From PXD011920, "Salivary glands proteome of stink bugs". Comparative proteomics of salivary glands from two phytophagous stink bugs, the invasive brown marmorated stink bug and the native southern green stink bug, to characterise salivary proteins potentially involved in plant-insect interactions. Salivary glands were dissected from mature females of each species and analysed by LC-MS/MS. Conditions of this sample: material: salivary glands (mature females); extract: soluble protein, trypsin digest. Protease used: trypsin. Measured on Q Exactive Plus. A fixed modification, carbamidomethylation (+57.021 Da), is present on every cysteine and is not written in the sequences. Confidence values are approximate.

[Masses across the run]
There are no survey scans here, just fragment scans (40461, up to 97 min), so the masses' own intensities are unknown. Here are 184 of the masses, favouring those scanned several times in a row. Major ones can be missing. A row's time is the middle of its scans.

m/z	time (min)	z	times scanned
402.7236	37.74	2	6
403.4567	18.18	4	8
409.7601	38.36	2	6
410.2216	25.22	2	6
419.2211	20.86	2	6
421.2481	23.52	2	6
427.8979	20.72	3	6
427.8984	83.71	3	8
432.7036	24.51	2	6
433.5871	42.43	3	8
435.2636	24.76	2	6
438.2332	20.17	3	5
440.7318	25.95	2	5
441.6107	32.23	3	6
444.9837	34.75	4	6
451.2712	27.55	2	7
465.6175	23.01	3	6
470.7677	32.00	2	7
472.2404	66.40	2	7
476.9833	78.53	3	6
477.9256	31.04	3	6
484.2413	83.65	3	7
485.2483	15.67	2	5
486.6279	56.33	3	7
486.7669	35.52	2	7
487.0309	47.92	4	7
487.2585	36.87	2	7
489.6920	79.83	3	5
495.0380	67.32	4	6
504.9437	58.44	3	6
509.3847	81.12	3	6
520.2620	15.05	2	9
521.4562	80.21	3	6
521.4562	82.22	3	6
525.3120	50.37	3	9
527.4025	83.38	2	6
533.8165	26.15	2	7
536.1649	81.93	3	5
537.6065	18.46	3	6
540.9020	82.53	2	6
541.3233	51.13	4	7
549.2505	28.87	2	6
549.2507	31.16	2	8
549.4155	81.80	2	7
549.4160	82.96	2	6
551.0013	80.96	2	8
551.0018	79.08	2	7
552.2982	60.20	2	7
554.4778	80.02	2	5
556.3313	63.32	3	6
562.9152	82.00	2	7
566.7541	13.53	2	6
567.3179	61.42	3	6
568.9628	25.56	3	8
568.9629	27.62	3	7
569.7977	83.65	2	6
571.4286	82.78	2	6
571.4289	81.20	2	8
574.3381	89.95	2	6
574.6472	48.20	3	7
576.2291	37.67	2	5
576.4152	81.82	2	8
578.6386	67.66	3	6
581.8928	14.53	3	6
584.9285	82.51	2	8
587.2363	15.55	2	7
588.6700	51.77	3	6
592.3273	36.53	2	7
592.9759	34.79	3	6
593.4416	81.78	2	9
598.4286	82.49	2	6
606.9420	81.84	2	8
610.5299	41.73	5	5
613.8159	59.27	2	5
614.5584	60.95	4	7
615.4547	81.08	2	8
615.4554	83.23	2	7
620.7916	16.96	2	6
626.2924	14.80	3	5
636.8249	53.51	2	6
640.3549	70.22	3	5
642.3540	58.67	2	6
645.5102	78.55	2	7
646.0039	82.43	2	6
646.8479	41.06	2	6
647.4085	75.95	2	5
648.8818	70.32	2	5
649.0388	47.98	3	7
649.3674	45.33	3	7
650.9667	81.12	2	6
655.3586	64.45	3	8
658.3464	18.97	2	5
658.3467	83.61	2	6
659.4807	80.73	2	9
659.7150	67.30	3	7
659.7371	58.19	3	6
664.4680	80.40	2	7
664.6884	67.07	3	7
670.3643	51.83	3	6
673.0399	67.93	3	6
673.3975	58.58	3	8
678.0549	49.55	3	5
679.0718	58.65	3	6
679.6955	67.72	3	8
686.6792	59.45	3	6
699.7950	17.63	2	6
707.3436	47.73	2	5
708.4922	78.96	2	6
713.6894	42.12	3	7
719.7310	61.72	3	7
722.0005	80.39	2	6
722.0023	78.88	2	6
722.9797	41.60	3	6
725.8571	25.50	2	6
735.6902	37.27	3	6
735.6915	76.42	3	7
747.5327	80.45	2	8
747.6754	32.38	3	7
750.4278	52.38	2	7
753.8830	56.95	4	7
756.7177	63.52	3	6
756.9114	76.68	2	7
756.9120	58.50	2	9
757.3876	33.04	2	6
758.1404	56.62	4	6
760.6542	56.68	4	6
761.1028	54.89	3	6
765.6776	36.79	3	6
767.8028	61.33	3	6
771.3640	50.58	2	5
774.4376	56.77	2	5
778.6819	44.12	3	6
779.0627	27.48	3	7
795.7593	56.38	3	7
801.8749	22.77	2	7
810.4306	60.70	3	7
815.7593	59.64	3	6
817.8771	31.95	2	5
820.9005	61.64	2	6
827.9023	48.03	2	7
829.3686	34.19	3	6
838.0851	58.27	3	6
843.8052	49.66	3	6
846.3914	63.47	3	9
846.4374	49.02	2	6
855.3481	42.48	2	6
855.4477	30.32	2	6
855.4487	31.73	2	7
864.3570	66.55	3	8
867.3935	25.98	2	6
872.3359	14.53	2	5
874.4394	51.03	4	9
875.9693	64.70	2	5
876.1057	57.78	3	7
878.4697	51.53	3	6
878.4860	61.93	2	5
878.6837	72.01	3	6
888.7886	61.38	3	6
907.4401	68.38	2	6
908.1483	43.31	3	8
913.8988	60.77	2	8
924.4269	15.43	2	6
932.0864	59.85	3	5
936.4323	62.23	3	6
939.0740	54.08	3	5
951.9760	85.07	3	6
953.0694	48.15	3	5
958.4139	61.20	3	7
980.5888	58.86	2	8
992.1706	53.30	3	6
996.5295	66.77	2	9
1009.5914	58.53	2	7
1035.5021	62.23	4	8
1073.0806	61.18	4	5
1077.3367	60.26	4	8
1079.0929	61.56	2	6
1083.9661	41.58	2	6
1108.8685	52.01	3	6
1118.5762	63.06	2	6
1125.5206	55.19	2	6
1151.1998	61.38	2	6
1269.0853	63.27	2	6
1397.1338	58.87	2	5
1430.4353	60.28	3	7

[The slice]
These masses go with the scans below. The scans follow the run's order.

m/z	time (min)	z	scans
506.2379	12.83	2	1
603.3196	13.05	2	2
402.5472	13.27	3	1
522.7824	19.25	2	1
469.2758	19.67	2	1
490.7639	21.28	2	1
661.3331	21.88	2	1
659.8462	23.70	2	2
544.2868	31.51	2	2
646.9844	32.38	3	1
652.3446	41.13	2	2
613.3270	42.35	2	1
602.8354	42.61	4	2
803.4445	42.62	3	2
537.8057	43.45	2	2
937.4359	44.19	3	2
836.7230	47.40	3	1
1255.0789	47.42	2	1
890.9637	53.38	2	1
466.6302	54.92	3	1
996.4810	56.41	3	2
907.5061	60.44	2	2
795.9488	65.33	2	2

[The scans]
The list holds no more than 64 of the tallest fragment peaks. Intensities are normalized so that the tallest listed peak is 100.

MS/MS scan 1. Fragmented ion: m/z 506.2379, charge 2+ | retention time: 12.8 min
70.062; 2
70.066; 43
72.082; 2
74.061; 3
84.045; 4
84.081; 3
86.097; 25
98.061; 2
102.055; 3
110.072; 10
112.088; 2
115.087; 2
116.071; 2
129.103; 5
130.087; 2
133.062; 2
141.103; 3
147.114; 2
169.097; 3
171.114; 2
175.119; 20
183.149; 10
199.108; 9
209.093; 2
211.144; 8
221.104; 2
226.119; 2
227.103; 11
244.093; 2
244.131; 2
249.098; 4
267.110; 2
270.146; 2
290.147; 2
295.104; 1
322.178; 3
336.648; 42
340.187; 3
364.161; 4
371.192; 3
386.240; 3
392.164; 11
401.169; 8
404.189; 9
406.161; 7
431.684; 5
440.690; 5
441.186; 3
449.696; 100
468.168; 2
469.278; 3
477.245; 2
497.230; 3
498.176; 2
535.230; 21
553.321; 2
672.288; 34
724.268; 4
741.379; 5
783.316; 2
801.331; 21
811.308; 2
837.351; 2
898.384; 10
Assignments: 175.119 [y1]; 290.147 [y2]; 404.189 [y3]; 535.230 [y4]; 672.288 [y5]; 336.648 [y5^2]; 801.331 [y6]; 401.169 [y6^2]; 898.384 [y7]; 449.696 [y7^2]; 211.144 [b2]; 340.187 [b3]; 477.245 [b4]; 837.351 [b7]; 783.316 [y6-H2O]; 392.164 [y6-H2O^2]; 440.690 [y7-H2O^2]; 441.186 [y7-NH3^2]; 322.178 [b3-H2O]; 183.149 [a2]; 497.230 [p-H2O^2]; 199.108 [int PE-CO]; 209.093 [int PE-H2O]; 227.103 [int PE]; 249.098 [int EH-H2O]; 267.110 [int EH]; 364.161 [int PEH]; 498.176 [int HMND]; 724.268 [int PEHMND]; 70.066 [P immonium]; 84.045 [E-H2O immonium]; 86.097 [L/I immonium]; 102.055 [E immonium]; 110.072 [H immonium]; 112.088 [R-NH3 immonium]
Best match: LPEHMNDR
Estimated confidence: almost certain, 99%
Could also be: n/a

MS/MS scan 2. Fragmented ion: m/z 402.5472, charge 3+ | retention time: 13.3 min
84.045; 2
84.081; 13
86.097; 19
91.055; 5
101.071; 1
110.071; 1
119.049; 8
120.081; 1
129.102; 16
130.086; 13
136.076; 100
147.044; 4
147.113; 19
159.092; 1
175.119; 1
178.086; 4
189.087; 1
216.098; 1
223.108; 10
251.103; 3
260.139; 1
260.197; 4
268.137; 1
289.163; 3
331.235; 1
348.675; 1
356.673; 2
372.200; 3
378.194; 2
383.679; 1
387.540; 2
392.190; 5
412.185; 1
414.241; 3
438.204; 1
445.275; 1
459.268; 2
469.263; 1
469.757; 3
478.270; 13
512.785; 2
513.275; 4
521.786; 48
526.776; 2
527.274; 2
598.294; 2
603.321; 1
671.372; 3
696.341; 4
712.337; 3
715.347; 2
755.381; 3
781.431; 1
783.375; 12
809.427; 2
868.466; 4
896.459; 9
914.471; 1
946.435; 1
Assignments: 147.113 [y1]; 260.197 [y2]; 331.235 [y3]; 445.275 [y4]; 671.372 [y6]; 414.241 [y7^2]; 478.270 [y8^2]; 521.786 [y9^2]; 251.103 [b2]; 268.137 [b4^2]; 438.204 [b7^2]; 946.435 [b8]; 129.102 [y1-H2O]; 130.086 [y1-NH3]; 469.263 [y8-H2O^2]; 469.757 [y8-NH3^2]; 512.785 [y9-H2O^2]; 513.275 [y9-NH3^2]; 223.108 [a2]; 603.321 [p^2]; 216.098 [int SQ]; 372.200 [int SQR]; 412.185 [int PENA]; 84.045 [E-H2O immonium]; 84.081 [K-NH3 immonium]; 86.097 [L/I immonium]; 101.071 [Q immonium]; 136.076 [Y immonium]
Best match: YSQRPENALK
Estimated confidence: almost certain, 99%
Could also be: n/a

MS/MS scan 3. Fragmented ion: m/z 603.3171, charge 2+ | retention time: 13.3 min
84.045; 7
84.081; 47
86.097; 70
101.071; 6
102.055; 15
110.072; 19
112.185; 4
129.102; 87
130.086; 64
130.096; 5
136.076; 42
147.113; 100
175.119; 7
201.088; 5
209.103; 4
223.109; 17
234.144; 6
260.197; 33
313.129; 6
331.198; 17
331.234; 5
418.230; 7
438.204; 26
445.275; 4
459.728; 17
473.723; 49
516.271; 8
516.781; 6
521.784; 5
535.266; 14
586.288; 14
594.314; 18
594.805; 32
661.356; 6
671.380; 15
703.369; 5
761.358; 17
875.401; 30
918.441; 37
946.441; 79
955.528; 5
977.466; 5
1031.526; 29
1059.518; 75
The same neutral mass as scan 2, at another charge and at about the same time. Shared peaks include scan 2's b7^2, b8, y1, y2, y3, y4, y6 and y9^2.
Assignments: 147.113 [y1]; 260.197 [y2]; 331.234 [y3]; 445.275 [y4]; 671.380 [y6]; 955.528 [y8]; 521.784 [y9^2]; 535.266 [b4]; 761.358 [b6]; 875.401 [b7]; 438.204 [b7^2]; 946.441 [b8]; 473.723 [b8^2]; 1059.518 [b9]; 129.102 [y1-H2O]; 130.086 [y1-NH3]; 223.109 [a2]; 918.441 [a8]; 1031.526 [a9]; 594.314 [p-H2O^2]; 594.805 [p-NH3^2]; 84.045 [E-H2O immonium]; 84.081 [K-NH3 immonium]; 86.097 [L/I immonium]; 101.071 [Q immonium]; 102.055 [E immonium]; 136.076 [Y immonium]
Best match: YSQRPENALK
Estimated confidence: almost certain, 99%
Could also be: n/a

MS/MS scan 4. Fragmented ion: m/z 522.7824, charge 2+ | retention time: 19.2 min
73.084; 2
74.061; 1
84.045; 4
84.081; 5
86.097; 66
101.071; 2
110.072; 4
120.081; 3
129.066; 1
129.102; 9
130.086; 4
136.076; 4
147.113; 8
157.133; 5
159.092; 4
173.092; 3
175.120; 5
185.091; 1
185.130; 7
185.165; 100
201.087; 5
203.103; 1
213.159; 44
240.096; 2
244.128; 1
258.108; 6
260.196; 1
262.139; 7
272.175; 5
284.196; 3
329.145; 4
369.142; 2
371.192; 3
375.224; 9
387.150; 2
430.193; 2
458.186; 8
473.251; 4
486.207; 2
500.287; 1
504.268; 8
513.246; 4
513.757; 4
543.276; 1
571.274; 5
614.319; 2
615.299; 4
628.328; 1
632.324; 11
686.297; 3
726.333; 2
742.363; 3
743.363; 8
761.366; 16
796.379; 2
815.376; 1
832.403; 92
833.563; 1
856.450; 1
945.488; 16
Assignments: 147.113 [y1]; 262.139 [y2]; 375.224 [y3]; 504.268 [y4]; 632.324 [y5]; 761.366 [y6]; 832.403 [y7]; 945.488 [y8]; 473.251 [y8^2]; 213.159 [b2]; 284.196 [b3]; 129.102 [y1-H2O]; 130.086 [y1-NH3]; 244.128 [y2-H2O]; 614.319 [y5-H2O]; 615.299 [y5-NH3]; 743.363 [y6-H2O]; 815.376 [y7-NH3]; 185.165 [a2]; 157.133 [int LA-CO]; 173.092 [int AE-CO]; 185.130 [int LA]; 201.087 [int AE]; 240.096 [int EQ-H2O]; 258.108 [int EQ]; 329.145 [int AEQ]; 369.142 [int EQE-H2O]; 371.192 [int QEL]; 387.150 [int EQE]; 458.186 [int AEQE]; 84.045 [E-H2O immonium]; 84.081 [K-NH3 immonium]; 86.097 [L/I immonium]; 101.071 [Q immonium]
Best match: VLAEQELDK
Estimated confidence: almost certain, 99%
Could also be: n/a

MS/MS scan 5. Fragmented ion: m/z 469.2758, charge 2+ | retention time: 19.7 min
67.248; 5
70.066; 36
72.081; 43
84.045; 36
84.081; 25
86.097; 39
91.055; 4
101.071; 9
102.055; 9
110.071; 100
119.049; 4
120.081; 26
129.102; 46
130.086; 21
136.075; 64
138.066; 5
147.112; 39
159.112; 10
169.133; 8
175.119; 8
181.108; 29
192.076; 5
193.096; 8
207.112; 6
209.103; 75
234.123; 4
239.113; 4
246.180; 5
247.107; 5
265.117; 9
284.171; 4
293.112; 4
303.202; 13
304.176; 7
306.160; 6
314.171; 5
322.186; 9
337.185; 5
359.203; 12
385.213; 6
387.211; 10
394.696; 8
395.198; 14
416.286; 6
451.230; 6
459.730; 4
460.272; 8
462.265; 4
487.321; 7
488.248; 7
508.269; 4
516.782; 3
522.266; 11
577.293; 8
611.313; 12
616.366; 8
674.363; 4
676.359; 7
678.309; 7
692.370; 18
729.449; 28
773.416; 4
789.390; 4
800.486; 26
Assignments: 147.112 [y1]; 246.180 [y2]; 303.202 [y3]; 416.286 [y4]; 487.321 [y5]; 616.366 [y6]; 729.449 [y7]; 800.486 [y8]; 209.103 [b2]; 322.186 [b3]; 451.230 [b4]; 522.266 [b5]; 692.370 [b7]; 129.102 [y1-H2O]; 130.086 [y1-NH3]; 304.176 [b3-H2O]; 674.363 [b7-H2O]; 181.108 [a2]; 460.272 [p-H2O^2]; 314.171 [int ALE]; 72.081 [V immonium]; 84.045 [E-H2O immonium]; 84.081 [K-NH3 immonium]; 86.097 [L/I immonium]; 102.055 [E immonium]; 110.071 [H immonium]
Best match: HALEALGVK
Estimated confidence: almost certain, 99%
Could also be: n/a

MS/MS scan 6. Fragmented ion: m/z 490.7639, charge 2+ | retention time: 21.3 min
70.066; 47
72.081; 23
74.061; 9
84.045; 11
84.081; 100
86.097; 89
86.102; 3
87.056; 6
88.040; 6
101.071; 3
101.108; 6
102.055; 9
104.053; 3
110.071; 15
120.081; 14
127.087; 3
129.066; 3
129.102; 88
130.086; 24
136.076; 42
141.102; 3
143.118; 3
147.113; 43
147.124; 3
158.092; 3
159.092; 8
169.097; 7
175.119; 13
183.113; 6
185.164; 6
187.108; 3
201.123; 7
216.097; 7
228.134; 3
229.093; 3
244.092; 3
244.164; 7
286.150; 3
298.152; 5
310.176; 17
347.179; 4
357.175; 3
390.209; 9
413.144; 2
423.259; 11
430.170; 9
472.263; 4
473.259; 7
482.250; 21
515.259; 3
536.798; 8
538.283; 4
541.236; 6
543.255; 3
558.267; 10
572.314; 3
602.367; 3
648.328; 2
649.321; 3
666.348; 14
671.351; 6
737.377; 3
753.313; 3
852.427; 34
Assignments: 147.113 [y1]; 310.176 [y2]; 423.259 [y3]; 852.427 [y6]; 558.267 [b4]; 671.351 [b5]; 129.102 [y1-H2O]; 130.086 [y1-NH3]; 541.236 [b4-NH3]; 101.108 [a1]; 482.250 [p-NH3^2]; 430.170 [int HEY]; 543.255 [int HEYL]; 84.045 [E-H2O immonium]; 84.081 [K-NH3 immonium]; 86.097 [L/I immonium]; 102.055 [E immonium]; 110.071 [H immonium]; 136.076 [Y immonium]
Best match: KHEYLYK
Estimated confidence: less likely, 25%
Could also be: ASRDQLYK [less likely, 15%]

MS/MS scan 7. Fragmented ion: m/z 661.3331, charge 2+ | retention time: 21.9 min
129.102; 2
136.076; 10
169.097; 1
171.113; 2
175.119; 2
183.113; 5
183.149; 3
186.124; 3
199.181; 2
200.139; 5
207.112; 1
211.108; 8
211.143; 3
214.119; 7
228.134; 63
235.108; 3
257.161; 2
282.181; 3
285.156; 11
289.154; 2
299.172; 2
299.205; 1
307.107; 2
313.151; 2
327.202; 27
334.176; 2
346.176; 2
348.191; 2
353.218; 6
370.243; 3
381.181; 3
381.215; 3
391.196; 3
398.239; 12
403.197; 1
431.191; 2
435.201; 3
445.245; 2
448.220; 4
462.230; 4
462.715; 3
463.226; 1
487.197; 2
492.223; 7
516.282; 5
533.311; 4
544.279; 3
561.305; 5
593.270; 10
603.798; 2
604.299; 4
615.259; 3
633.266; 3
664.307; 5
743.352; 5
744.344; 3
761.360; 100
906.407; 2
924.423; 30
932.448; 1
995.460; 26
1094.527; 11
Assignments: 435.201 [y3]; 492.223 [y4]; 593.270 [y5]; 664.307 [y6]; 761.360 [y7]; 381.181 [y7^2]; 924.423 [y8]; 462.715 [y8^2]; 995.460 [y9]; 1094.527 [y10]; 228.134 [b2]; 327.202 [b3]; 398.239 [b4]; 561.305 [b5]; 129.102 [y1-H2O]; 257.161 [y2-H2O]; 743.352 [y7-H2O]; 906.407 [y8-H2O]; 211.108 [b2-NH3]; 381.215 [b4-NH3]; 544.279 [b5-NH3]; 200.139 [a2]; 299.205 [a3]; 370.243 [a4]; 533.311 [a5]; 169.097 [int PA]; 171.113 [int VA]; 186.124 [int NV-CO]; 207.112 [int AY-CO]; 214.119 [int NV]; 235.108 [int AY]; 285.156 [int NVA]; 334.176 [int VAY]; 403.197 [int AYPA]; 448.220 [int NVAY]; 487.197 [int PATGC]; 615.259 [int PATGCQ]; 136.076 [Y immonium]
Best match: LNVAYPATGCQK
Estimated confidence: almost certain, 99%
Could also be: n/a

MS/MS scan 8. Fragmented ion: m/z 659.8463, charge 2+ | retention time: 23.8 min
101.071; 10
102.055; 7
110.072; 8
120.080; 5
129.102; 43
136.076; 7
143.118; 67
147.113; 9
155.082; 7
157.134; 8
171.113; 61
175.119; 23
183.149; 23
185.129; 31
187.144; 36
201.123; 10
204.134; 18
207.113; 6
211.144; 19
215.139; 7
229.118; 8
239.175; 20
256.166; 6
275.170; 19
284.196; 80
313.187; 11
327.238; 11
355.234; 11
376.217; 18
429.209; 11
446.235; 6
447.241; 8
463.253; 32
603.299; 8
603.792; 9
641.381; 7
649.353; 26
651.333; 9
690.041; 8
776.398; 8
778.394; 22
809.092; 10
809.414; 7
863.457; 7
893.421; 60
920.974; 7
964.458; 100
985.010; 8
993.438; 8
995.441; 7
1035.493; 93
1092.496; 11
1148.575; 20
Assignments: 147.113 [y1]; 204.134 [y2]; 275.170 [y3]; 376.217 [y4]; 463.253 [y5]; 649.353 [y7]; 778.394 [y8]; 893.421 [y9]; 964.458 [y10]; 1035.493 [y11]; 1148.575 [y12]; 171.113 [b2]; 284.196 [b3]; 355.234 [b4]; 129.102 [y1-H2O]; 143.118 [a2]; 327.238 [a4]; 651.333 [p-NH3^2]; 157.134 [int LA-CO]; 185.129 [int LA]; 256.166 [int LAA]; 102.055 [E immonium]
Best match: GILAADESVSTAGK
Estimated confidence: almost certain, 99%
Could also be: n/a

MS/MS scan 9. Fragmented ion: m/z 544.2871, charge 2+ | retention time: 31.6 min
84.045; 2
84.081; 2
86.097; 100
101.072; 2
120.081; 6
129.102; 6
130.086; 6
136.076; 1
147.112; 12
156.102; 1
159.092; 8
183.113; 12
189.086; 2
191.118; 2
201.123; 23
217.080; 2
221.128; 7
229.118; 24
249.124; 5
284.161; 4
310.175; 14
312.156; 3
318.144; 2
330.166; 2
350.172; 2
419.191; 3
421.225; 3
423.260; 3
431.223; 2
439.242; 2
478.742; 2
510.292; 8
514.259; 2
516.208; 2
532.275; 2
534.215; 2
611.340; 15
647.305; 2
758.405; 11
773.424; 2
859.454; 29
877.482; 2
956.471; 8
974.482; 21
Assignments: 147.112 [y1]; 310.175 [y2]; 423.260 [y3]; 510.292 [y4]; 611.340 [y5]; 758.405 [y6]; 859.454 [y7]; 974.482 [y8]; 229.118 [b2]; 330.166 [b3]; 129.102 [y1-H2O]; 130.086 [y1-NH3]; 421.225 [y7-H2O^2]; 956.471 [y8-H2O]; 478.742 [y8-H2O^2]; 312.156 [b3-H2O]; 647.305 [b6-H2O]; 201.123 [a2]; 189.086 [int TS]; 217.080 [int DT]; 221.128 [int TF-CO]; 249.124 [int TF]; 350.172 [int TFT]; 84.081 [K-NH3 immonium]; 86.097 [L/I immonium]; 120.081 [F immonium]; 136.076 [Y immonium]
Best match: IDTFTSIYK
Estimated confidence: almost certain, 99%
Could also be: n/a

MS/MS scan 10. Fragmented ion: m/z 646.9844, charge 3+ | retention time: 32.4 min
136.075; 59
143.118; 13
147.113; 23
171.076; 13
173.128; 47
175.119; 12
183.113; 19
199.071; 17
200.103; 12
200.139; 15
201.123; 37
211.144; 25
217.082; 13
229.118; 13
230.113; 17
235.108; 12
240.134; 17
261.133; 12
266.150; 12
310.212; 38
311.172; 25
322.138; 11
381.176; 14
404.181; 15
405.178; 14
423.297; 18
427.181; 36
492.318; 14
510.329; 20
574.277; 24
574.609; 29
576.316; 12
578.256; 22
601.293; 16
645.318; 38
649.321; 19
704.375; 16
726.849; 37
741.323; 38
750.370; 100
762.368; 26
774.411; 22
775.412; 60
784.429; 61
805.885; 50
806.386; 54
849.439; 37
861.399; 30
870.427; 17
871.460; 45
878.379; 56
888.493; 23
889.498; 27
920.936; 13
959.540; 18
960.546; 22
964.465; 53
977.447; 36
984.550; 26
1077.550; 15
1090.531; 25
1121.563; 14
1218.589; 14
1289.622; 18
Assignments: 147.113 [y1]; 578.256 [y5]; 741.323 [y6]; 878.379 [y7]; 977.447 [y8]; 1090.531 [y9]; 1218.589 [y10]; 1289.622 [y11]; 645.318 [y11^2]; 726.849 [y12^2]; 762.368 [y13^2]; 805.885 [y14^2]; 201.123 [b2]; 601.293 [y10-NH3^2]; 861.399 [y15-NH3^2]; 183.113 [b2-H2O]; 311.172 [b3-H2O]; 173.128 [a2]; 322.138 [int SAY]; 136.075 [Y immonium]; 806.386 [y14^2 iso1]
Best match: VTQSAYAQIVHYGMNEK
Estimated confidence: almost certain, 99%
Could also be: n/a

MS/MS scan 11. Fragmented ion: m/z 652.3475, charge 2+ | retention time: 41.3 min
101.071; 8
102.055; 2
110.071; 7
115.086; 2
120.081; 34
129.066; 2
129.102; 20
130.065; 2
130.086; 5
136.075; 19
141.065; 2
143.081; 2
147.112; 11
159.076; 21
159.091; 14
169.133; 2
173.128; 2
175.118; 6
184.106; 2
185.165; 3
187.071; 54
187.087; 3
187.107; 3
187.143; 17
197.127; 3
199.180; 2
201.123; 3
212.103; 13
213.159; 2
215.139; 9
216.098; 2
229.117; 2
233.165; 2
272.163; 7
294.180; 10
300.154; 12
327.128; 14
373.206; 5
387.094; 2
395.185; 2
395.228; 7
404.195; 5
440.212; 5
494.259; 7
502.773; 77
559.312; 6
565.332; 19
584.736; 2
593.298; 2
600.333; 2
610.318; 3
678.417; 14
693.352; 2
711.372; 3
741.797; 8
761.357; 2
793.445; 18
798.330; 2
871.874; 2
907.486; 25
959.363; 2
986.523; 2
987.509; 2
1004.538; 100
Assignments: 147.112 [y1]; 294.180 [y2]; 395.228 [y3]; 565.332 [y5]; 678.417 [y6]; 793.445 [y7]; 907.486 [y8]; 1004.538 [y9]; 502.773 [y9^2]; 559.312 [y10^2]; 187.071 [b2]; 300.154 [b3]; 129.102 [y1-H2O]; 130.086 [y1-NH3]; 986.523 [y9-H2O]; 987.509 [y9-NH3]; 494.259 [y9-NH3^2]; 159.076 [a2]; 272.163 [a3]; 184.106 [int PN-CO]; 187.143 [int LT-CO]; 197.127 [int LT-H2O]; 201.123 [int DI-CO]; 212.103 [int PN]; 215.139 [int LT]; 229.117 [int DI]; 327.128 [int PND]; 440.212 [int LPND]; 610.318 [int PNDIGL]; 120.081 [F immonium]
Best match: DALPNDIGLTFK
Estimated confidence: almost certain, 99%
Could also be: n/a

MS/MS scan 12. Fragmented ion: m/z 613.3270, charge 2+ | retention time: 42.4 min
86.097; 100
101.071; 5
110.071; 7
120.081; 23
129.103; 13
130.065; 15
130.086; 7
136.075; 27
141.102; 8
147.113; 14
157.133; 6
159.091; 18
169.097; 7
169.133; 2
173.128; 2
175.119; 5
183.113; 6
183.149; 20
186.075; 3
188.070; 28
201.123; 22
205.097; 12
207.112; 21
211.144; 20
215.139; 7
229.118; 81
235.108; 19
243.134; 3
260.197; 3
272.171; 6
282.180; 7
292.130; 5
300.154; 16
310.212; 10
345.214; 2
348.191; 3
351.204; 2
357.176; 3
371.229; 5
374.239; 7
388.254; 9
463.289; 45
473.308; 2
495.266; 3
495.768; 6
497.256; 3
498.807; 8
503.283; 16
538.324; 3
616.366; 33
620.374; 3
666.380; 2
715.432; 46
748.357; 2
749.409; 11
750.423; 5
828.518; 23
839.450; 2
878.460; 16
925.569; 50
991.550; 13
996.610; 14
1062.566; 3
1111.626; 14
Assignments: 147.113 [y1]; 260.197 [y2]; 374.239 [y3]; 473.308 [y4]; 620.374 [y5]; 878.460 [y7]; 991.550 [y8]; 235.108 [b2]; 348.191 [b3]; 129.103 [y1-H2O]; 130.086 [y1-NH3]; 207.112 [a2]; 86.097 [L/I immonium]; 120.081 [F immonium]; 136.075 [Y immonium]
Best match: YAIEEFVNLK
Estimated confidence: almost certain, 99%
Could also be: n/a
Likely also present: IDAPLVLDQLK (2+, m/z 612.86): 229.118 [b2]; 300.154 [b3]; 388.254 [y3]; 503.283 [y4]; 616.366 [y5]; 715.432 [y6]; 828.518 [y7]; 925.569 [y8]; 996.610 [y9]; 1111.626 [y10]

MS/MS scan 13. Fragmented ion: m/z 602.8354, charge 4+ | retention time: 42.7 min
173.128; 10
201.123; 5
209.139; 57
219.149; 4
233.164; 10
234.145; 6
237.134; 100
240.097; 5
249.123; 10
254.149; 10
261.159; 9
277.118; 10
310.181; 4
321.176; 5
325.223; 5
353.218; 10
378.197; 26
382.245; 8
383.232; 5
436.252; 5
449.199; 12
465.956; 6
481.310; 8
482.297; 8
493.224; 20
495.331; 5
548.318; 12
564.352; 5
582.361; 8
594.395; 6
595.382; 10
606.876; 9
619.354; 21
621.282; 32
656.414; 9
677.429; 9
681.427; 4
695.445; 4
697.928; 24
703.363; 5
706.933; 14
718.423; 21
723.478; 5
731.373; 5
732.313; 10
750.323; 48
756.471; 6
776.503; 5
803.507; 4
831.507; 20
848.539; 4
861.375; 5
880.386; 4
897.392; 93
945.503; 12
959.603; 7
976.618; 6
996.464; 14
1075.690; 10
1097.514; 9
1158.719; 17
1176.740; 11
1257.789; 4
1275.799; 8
Assignments: 234.145 [y2]; 321.176 [y3]; 378.197 [y4]; 493.224 [y5]; 621.282 [y6]; 750.323 [y7]; 897.392 [y8]; 449.199 [y8^2]; 996.464 [y9]; 1097.514 [y10]; 237.134 [b2]; 548.318 [b5]; 619.354 [b6]; 310.181 [b6^2]; 718.423 [b7]; 831.507 [b8]; 959.603 [b9]; 606.876 [b12^2]; 656.414 [b13^2]; 706.933 [b14^2]; 756.471 [b15^2]; 732.313 [y7-H2O]; 697.928 [b14-H2O^2]; 209.139 [a2]; 803.507 [a8]; 173.128 [int VT-CO]; 201.123 [int VT]; 249.123 [int FE-CO]; 254.149 [int PGV]; 277.118 [int FE]; 353.218 [int PGVV]; 382.245 [int KPGV]; 482.297 [int PTLAV]; 595.382 [int PTLAVL]
Best match: HVPTLAVLKPGVVTVFEQDGSSK
Estimated confidence: almost certain, 99%
Could also be: n/a

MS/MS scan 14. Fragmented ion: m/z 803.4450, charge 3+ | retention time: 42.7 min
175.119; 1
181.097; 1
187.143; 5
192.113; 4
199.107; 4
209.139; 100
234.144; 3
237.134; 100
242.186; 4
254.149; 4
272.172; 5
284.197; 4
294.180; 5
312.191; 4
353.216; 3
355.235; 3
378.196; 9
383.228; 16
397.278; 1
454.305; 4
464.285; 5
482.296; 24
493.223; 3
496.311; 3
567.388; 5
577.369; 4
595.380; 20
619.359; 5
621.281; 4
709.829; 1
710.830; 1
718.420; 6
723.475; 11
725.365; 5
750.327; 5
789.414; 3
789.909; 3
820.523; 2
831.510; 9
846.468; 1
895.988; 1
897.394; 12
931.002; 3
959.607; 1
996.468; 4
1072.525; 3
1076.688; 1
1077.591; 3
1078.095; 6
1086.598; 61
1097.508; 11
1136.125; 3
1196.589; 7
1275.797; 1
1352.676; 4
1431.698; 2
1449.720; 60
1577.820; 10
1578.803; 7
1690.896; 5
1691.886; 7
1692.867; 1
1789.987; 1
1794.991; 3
The same neutral mass as scan 13, in a different charge state and at about the same time. Shared peaks include scan 13's y2, y4, y5, y6, y7, y8, y9 and y10.
Assignments: 234.144 [y2]; 378.196 [y4]; 493.223 [y5]; 621.281 [y6]; 750.327 [y7]; 897.394 [y8]; 996.468 [y9]; 1097.508 [y10]; 1196.589 [y11]; 1352.676 [y13]; 1449.720 [y14]; 725.365 [y14^2]; 1577.820 [y15]; 789.414 [y15^2]; 1690.896 [y16]; 1789.987 [y17]; 931.002 [y18^2]; 1086.598 [y21^2]; 1136.125 [y22^2]; 237.134 [b2]; 619.359 [b6]; 718.420 [b7]; 831.510 [b8]; 959.607 [b9]; 1431.698 [y14-H2O]; 1077.591 [y21-H2O^2]; 1078.095 [y21-NH3^2]; 209.139 [a2]; 181.097 [int PT-H2O]; 199.107 [int PT]; 242.186 [int LK]; 254.149 [int PGV]; 284.197 [int LAV]; 294.180 [int PTL-H2O]; 312.191 [int PTL]; 353.216 [int PGVV]; 383.228 [int PTLA]; 397.278 [int LAVL]; 482.296 [int PTLAV]; 595.380 [int PTLAVL]; 789.909 [y15^2 iso1]; 1691.886 [y16 iso1]
Best match: HVPTLAVLKPGVVTVFEQDGSSK
Estimated confidence: almost certain, 99%
Could also be: n/a

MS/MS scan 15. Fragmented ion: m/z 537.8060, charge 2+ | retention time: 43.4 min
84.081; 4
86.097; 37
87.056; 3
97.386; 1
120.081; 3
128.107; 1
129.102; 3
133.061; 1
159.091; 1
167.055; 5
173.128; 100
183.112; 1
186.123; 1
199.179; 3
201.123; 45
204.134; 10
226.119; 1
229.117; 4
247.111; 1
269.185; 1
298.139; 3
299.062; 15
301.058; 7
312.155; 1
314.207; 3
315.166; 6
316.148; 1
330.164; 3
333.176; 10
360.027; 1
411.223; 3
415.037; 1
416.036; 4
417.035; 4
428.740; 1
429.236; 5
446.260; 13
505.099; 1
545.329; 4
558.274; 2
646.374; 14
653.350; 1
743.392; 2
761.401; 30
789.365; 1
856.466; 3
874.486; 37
Assignments: 204.134 [y2]; 333.176 [y3]; 446.260 [y4]; 545.329 [y5]; 646.374 [y6]; 761.401 [y7]; 874.486 [y8]; 201.123 [b2]; 314.207 [b3]; 429.236 [b4]; 129.102 [y1-H2O]; 186.123 [y2-H2O]; 315.166 [y3-H2O]; 316.148 [y3-NH3]; 743.392 [y7-H2O]; 428.740 [y8-H2O^2]; 183.112 [b2-H2O]; 411.223 [b4-H2O]; 173.128 [a2]; 229.117 [int LD]; 312.155 [int LDT-H2O]; 330.164 [int LDT]; 84.081 [K-NH3 immonium]; 86.097 [L/I immonium]
Best match: SLLDTVLEGK
Estimated confidence: almost certain, 99%
Could also be: n/a

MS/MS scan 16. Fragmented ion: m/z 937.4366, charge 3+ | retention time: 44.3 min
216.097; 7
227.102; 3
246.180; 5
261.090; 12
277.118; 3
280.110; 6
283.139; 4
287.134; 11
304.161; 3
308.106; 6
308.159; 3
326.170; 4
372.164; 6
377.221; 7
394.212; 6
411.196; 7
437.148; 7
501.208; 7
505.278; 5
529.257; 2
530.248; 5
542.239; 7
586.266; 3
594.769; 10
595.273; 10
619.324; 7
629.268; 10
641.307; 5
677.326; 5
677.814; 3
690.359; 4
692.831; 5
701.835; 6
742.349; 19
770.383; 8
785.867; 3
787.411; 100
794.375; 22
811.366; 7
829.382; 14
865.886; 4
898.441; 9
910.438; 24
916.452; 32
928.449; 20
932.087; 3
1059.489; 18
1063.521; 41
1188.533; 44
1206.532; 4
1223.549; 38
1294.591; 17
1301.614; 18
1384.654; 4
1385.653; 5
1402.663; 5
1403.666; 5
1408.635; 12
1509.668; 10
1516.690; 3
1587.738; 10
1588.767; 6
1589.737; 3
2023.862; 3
Assignments: 246.180 [y2]; 377.221 [y3]; 505.278 [y4]; 619.324 [y5]; 690.359 [y6]; 787.411 [y7]; 394.212 [y7^2]; 916.452 [y8]; 1063.521 [y9]; 1223.549 [y10]; 1294.591 [y11]; 1408.635 [y12]; 1509.668 [y13]; 372.164 [b3]; 501.208 [b4]; 629.268 [b5]; 742.349 [b6]; 829.382 [b7]; 928.449 [b8]; 1059.489 [b9]; 530.248 [b9^2]; 1188.533 [b10]; 594.769 [b10^2]; 1301.614 [b11]; 1402.663 [b12]; 701.835 [b12^2]; 1587.738 [b14]; 794.375 [b14^2]; 770.383 [y7-NH3]; 898.441 [y8-H2O]; 1206.532 [y10-NH3]; 811.366 [b7-H2O]; 910.438 [b8-H2O]; 1384.654 [b12-H2O]; 692.831 [b12-H2O^2]; 785.867 [b14-NH3^2]; 216.097 [int TN]; 227.102 [int EP]; 261.090 [int ME]; 277.118 [int FE]; 280.110 [int CF-CO]; 283.139 [int PAN]; 287.134 [int TNA]; 308.106 [int CF]; 411.196 [int PANQ]; 437.148 [int CFE]; 542.239 [int PANQM]; 641.307 [int PANQMV]; 595.273 [b10^2 iso1]; 1385.653 [b12-H2O iso1]; 1403.666 [b12 iso1]
Best match: AYHEQLSVMEITNACFEPANQMVK
Estimated confidence: almost certain, 99%
Could also be: n/a

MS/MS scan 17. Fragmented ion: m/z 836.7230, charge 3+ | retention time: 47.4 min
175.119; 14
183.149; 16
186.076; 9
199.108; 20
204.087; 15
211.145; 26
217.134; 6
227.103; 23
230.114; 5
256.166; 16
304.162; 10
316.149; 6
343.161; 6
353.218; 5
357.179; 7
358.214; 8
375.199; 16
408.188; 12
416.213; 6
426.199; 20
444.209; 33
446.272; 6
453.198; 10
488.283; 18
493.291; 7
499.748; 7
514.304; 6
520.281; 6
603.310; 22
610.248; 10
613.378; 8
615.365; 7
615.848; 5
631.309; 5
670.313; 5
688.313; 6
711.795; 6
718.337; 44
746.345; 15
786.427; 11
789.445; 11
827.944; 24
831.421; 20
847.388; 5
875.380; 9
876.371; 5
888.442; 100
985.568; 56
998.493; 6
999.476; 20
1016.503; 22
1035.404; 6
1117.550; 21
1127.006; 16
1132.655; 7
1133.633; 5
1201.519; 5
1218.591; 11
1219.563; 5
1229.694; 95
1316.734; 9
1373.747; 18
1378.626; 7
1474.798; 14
Assignments: 175.119 [y1]; 304.162 [y2]; 375.199 [y3]; 488.283 [y4]; 603.310 [y5]; 718.337 [y6]; 831.421 [y7]; 416.213 [y7^2]; 888.442 [y8]; 1016.503 [y9]; 1117.550 [y10]; 1218.591 [y11]; 1378.626 [y12]; 876.371 [y15^2]; 1127.006 [y20^2]; 256.166 [b3]; 353.218 [b4]; 998.493 [y9-H2O]; 999.476 [y9-NH3]; 499.748 [y9-H2O^2]; 183.149 [int PL-CO]; 211.145 [int PL]; 230.114 [int TQ]; 358.214 [int PLF]; 631.309 [int PLFGSE]
Best match: GVVPLFGSEDECTTQGLDDLAER
Estimated confidence: almost certain, 99%
Could also be: n/a

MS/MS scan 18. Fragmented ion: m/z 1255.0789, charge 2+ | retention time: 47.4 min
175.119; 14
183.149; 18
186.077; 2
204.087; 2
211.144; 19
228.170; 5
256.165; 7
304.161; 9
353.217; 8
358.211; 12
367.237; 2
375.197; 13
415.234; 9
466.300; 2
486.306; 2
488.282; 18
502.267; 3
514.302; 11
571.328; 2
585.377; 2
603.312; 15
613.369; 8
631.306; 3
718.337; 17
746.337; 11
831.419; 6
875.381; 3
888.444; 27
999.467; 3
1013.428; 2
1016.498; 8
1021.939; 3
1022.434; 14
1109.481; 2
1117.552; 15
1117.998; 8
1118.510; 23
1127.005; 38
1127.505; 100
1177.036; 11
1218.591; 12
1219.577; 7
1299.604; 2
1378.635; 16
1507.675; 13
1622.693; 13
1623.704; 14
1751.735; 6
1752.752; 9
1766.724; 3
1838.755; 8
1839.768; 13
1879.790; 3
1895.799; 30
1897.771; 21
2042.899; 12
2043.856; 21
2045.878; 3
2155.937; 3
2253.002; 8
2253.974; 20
Assignments: 175.119 [y1]; 304.161 [y2]; 375.197 [y3]; 488.282 [y4]; 603.312 [y5]; 718.337 [y6]; 831.419 [y7]; 888.444 [y8]; 1016.498 [y9]; 1117.552 [y10]; 1218.591 [y11]; 1378.635 [y12]; 1507.675 [y13]; 1622.693 [y14]; 1751.735 [y15]; 1838.755 [y16]; 1895.799 [y17]; 1021.939 [y18^2]; 2155.937 [y19]; 2253.002 [y20]; 1127.005 [y20^2]; 256.165 [b3]; 353.217 [b4]; 466.300 [b5]; 613.369 [b6]; 999.467 [y9-NH3]; 1013.428 [y18-NH3^2]; 1117.998 [y20-H2O^2]; 228.170 [a3]; 585.377 [a6]; 183.149 [int PL-CO]; 211.144 [int PL]; 358.211 [int PLF]; 415.234 [int PLFG]; 502.267 [int PLFGS]; 631.306 [int PLFGSE]; 1022.434 [y18^2 iso1]; 1127.505 [y20^2 iso1]; 1623.704 [y14 iso1]; 1752.752 [y15 iso1]; 1839.768 [y16 iso1]
Best match: GVVPLFGSEDECTTQGLDDLAER via the M+1 peak
Estimated confidence: almost certain, 99%
Could also be: n/a

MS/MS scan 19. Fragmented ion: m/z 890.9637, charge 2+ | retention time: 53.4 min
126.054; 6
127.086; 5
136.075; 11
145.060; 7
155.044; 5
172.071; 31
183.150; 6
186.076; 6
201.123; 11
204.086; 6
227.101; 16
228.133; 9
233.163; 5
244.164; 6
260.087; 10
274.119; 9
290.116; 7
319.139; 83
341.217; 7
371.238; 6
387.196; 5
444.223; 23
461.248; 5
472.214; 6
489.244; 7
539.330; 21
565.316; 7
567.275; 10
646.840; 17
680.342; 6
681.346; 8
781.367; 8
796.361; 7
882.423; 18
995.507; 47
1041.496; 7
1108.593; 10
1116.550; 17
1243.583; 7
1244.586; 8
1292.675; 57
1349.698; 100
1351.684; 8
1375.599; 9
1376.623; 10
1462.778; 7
Assignments: 567.275 [y5]; 781.367 [y7]; 882.423 [y8]; 995.507 [y9]; 1108.593 [y10]; 1292.675 [y12]; 646.840 [y12^2]; 1349.698 [y13]; 1462.778 [y14]; 172.071 [b2]; 319.139 [b3]; 489.244 [b5]; 155.044 [b2-NH3]; 472.214 [b5-NH3]; 461.248 [a5]; 201.123 [int SI]
Best match: GNFLGPSILTDVTTSMK
Estimated confidence: almost certain, 99%
Could also be: n/a

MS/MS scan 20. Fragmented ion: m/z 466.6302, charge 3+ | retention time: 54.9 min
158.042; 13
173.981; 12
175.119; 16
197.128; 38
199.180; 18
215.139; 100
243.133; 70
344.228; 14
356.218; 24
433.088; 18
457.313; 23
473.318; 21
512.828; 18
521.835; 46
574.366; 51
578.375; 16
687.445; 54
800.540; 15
Assignments: 175.119 [y1]; 473.318 [y4]; 574.366 [y5]; 687.445 [y6]; 344.228 [y6^2]; 800.540 [y7]; 457.313 [y8^2]; 521.835 [y9^2]; 578.375 [y10^2]; 243.133 [b2]; 356.218 [b3]; 512.828 [y9-H2O^2]; 215.139 [a2]
Best match: EILELLLTGLKR
Estimated confidence: almost certain, 99%
Could also be: n/a

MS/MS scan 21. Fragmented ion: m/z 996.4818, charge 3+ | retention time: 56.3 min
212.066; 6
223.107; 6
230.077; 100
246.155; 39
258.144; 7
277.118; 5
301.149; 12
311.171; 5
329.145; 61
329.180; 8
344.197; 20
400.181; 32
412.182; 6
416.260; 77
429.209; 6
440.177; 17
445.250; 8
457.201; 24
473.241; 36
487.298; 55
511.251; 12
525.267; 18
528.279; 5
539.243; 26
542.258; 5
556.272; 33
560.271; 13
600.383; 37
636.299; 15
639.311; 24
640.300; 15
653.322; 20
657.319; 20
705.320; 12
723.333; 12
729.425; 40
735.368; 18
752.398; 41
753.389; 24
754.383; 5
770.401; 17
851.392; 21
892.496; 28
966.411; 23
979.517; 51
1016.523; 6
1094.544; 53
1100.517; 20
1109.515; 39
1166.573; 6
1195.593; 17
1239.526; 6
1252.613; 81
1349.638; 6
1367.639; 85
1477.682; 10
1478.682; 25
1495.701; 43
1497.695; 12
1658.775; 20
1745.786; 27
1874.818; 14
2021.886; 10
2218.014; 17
Assignments: 246.155 [y2]; 416.260 [y4]; 487.298 [y5]; 600.383 [y6]; 729.425 [y7]; 979.517 [y9]; 1094.544 [y10]; 1195.593 [y11]; 1252.613 [y12]; 1367.639 [y13]; 1495.701 [y14]; 1658.775 [y15]; 1745.786 [y16]; 1874.818 [y17]; 2021.886 [y18]; 2218.014 [y20]; 1109.515 [y20^2]; 230.077 [b2]; 329.145 [b3]; 400.181 [b4]; 457.201 [b5]; 556.272 [b6]; 657.319 [b7]; 770.401 [b8]; 1349.638 [y13-H2O]; 1477.682 [y14-H2O]; 1478.682 [y14-NH3]; 1100.517 [y20-H2O^2]; 212.066 [b2-H2O]; 440.177 [b5-NH3]; 539.243 [b6-NH3]; 639.311 [b7-H2O]; 752.398 [b8-H2O]; 301.149 [a3]; 429.209 [a5]; 528.279 [a6]; 258.144 [int GVT]; 277.118 [int FE]; 329.180 [int AGVT]; 344.197 [int PVF]; 473.241 [int PVFE]; 560.271 [int PVFES]; 723.333 [int PVFESY]
Best match: DNVAGVTLPVFESYQDGTDSYELAGLAR
Estimated confidence: almost certain, 99%
Could also be: n/a

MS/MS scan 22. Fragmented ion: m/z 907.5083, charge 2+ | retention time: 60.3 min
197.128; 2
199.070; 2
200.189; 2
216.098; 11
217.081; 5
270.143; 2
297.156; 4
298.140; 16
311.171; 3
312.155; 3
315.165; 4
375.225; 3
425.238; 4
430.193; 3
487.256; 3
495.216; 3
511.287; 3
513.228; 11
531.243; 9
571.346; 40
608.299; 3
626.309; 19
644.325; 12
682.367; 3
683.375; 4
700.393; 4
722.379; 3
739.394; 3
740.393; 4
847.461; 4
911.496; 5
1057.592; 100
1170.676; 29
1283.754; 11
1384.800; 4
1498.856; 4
Assignments: 375.225 [y3]; 571.346 [y5]; 700.393 [y6]; 847.461 [y7]; 1057.592 [y9]; 1170.676 [y10]; 1283.754 [y11]; 1384.800 [y12]; 1498.856 [y13]; 217.081 [b2]; 430.193 [b4]; 531.243 [b5]; 644.325 [b6]; 682.367 [y6-H2O]; 199.070 [b2-H2O]; 298.140 [b3-H2O]; 513.228 [b5-H2O]; 626.309 [b6-H2O]; 739.394 [b7-H2O]; 740.393 [b7-NH3]; 197.128 [int PV]; 216.098 [int NT]; 297.156 [int TVN-H2O]; 315.165 [int TVN]; 425.238 [int PVLD]; 487.256 [int PIFE]; 683.375 [int PIFEPV]
Best match: DTVNTLLPIFEPVLDK
Estimated confidence: highly likely, 90%
Could also be: n/a

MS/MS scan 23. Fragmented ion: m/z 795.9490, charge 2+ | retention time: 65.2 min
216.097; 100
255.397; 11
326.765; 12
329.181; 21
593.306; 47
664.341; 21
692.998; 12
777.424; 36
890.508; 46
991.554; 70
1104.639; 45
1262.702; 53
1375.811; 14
Assignments: 593.306 [y5]; 664.341 [y6]; 777.424 [y7]; 890.508 [y8]; 991.554 [y9]; 1104.639 [y10]; 1262.702 [y12]; 216.097 [b2]; 329.181 [b3]
Best match: SQLSALTLLAGVFDR
Estimated confidence: almost certain, 99%
Could also be: n/a

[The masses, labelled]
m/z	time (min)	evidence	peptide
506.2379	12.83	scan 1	LPEHMNDR
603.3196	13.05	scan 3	YSQRPENALK
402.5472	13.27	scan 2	YSQRPENALK
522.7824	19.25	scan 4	VLAEQELDK
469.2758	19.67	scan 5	HALEALGVK
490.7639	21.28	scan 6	KHEYLYK (only a guess)
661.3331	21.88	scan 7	LNVAYPATGCQK
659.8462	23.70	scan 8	GILAADESVSTAGK
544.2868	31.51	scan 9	IDTFTSIYK
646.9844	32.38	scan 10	VTQSAYAQIVHYGMNEK
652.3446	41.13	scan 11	DALPNDIGLTFK
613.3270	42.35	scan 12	YAIEEFVNLK
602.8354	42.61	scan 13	HVPTLAVLKPGVVTVFEQDGSSK
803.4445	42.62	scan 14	HVPTLAVLKPGVVTVFEQDGSSK
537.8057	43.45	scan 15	SLLDTVLEGK
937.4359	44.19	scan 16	AYHEQLSVMEITNACFEPANQMVK
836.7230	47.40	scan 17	GVVPLFGSEDECTTQGLDDLAER
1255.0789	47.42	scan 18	GVVPLFGSEDECTTQGLDDLAER via the M+1 peak
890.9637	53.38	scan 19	GNFLGPSILTDVTTSMK
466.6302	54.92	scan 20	EILELLLTGLKR
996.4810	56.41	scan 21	DNVAGVTLPVFESYQDGTDSYELAGLAR
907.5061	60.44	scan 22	DTVNTLLPIFEPVLDK
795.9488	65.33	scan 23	SQLSALTLLAGVFDR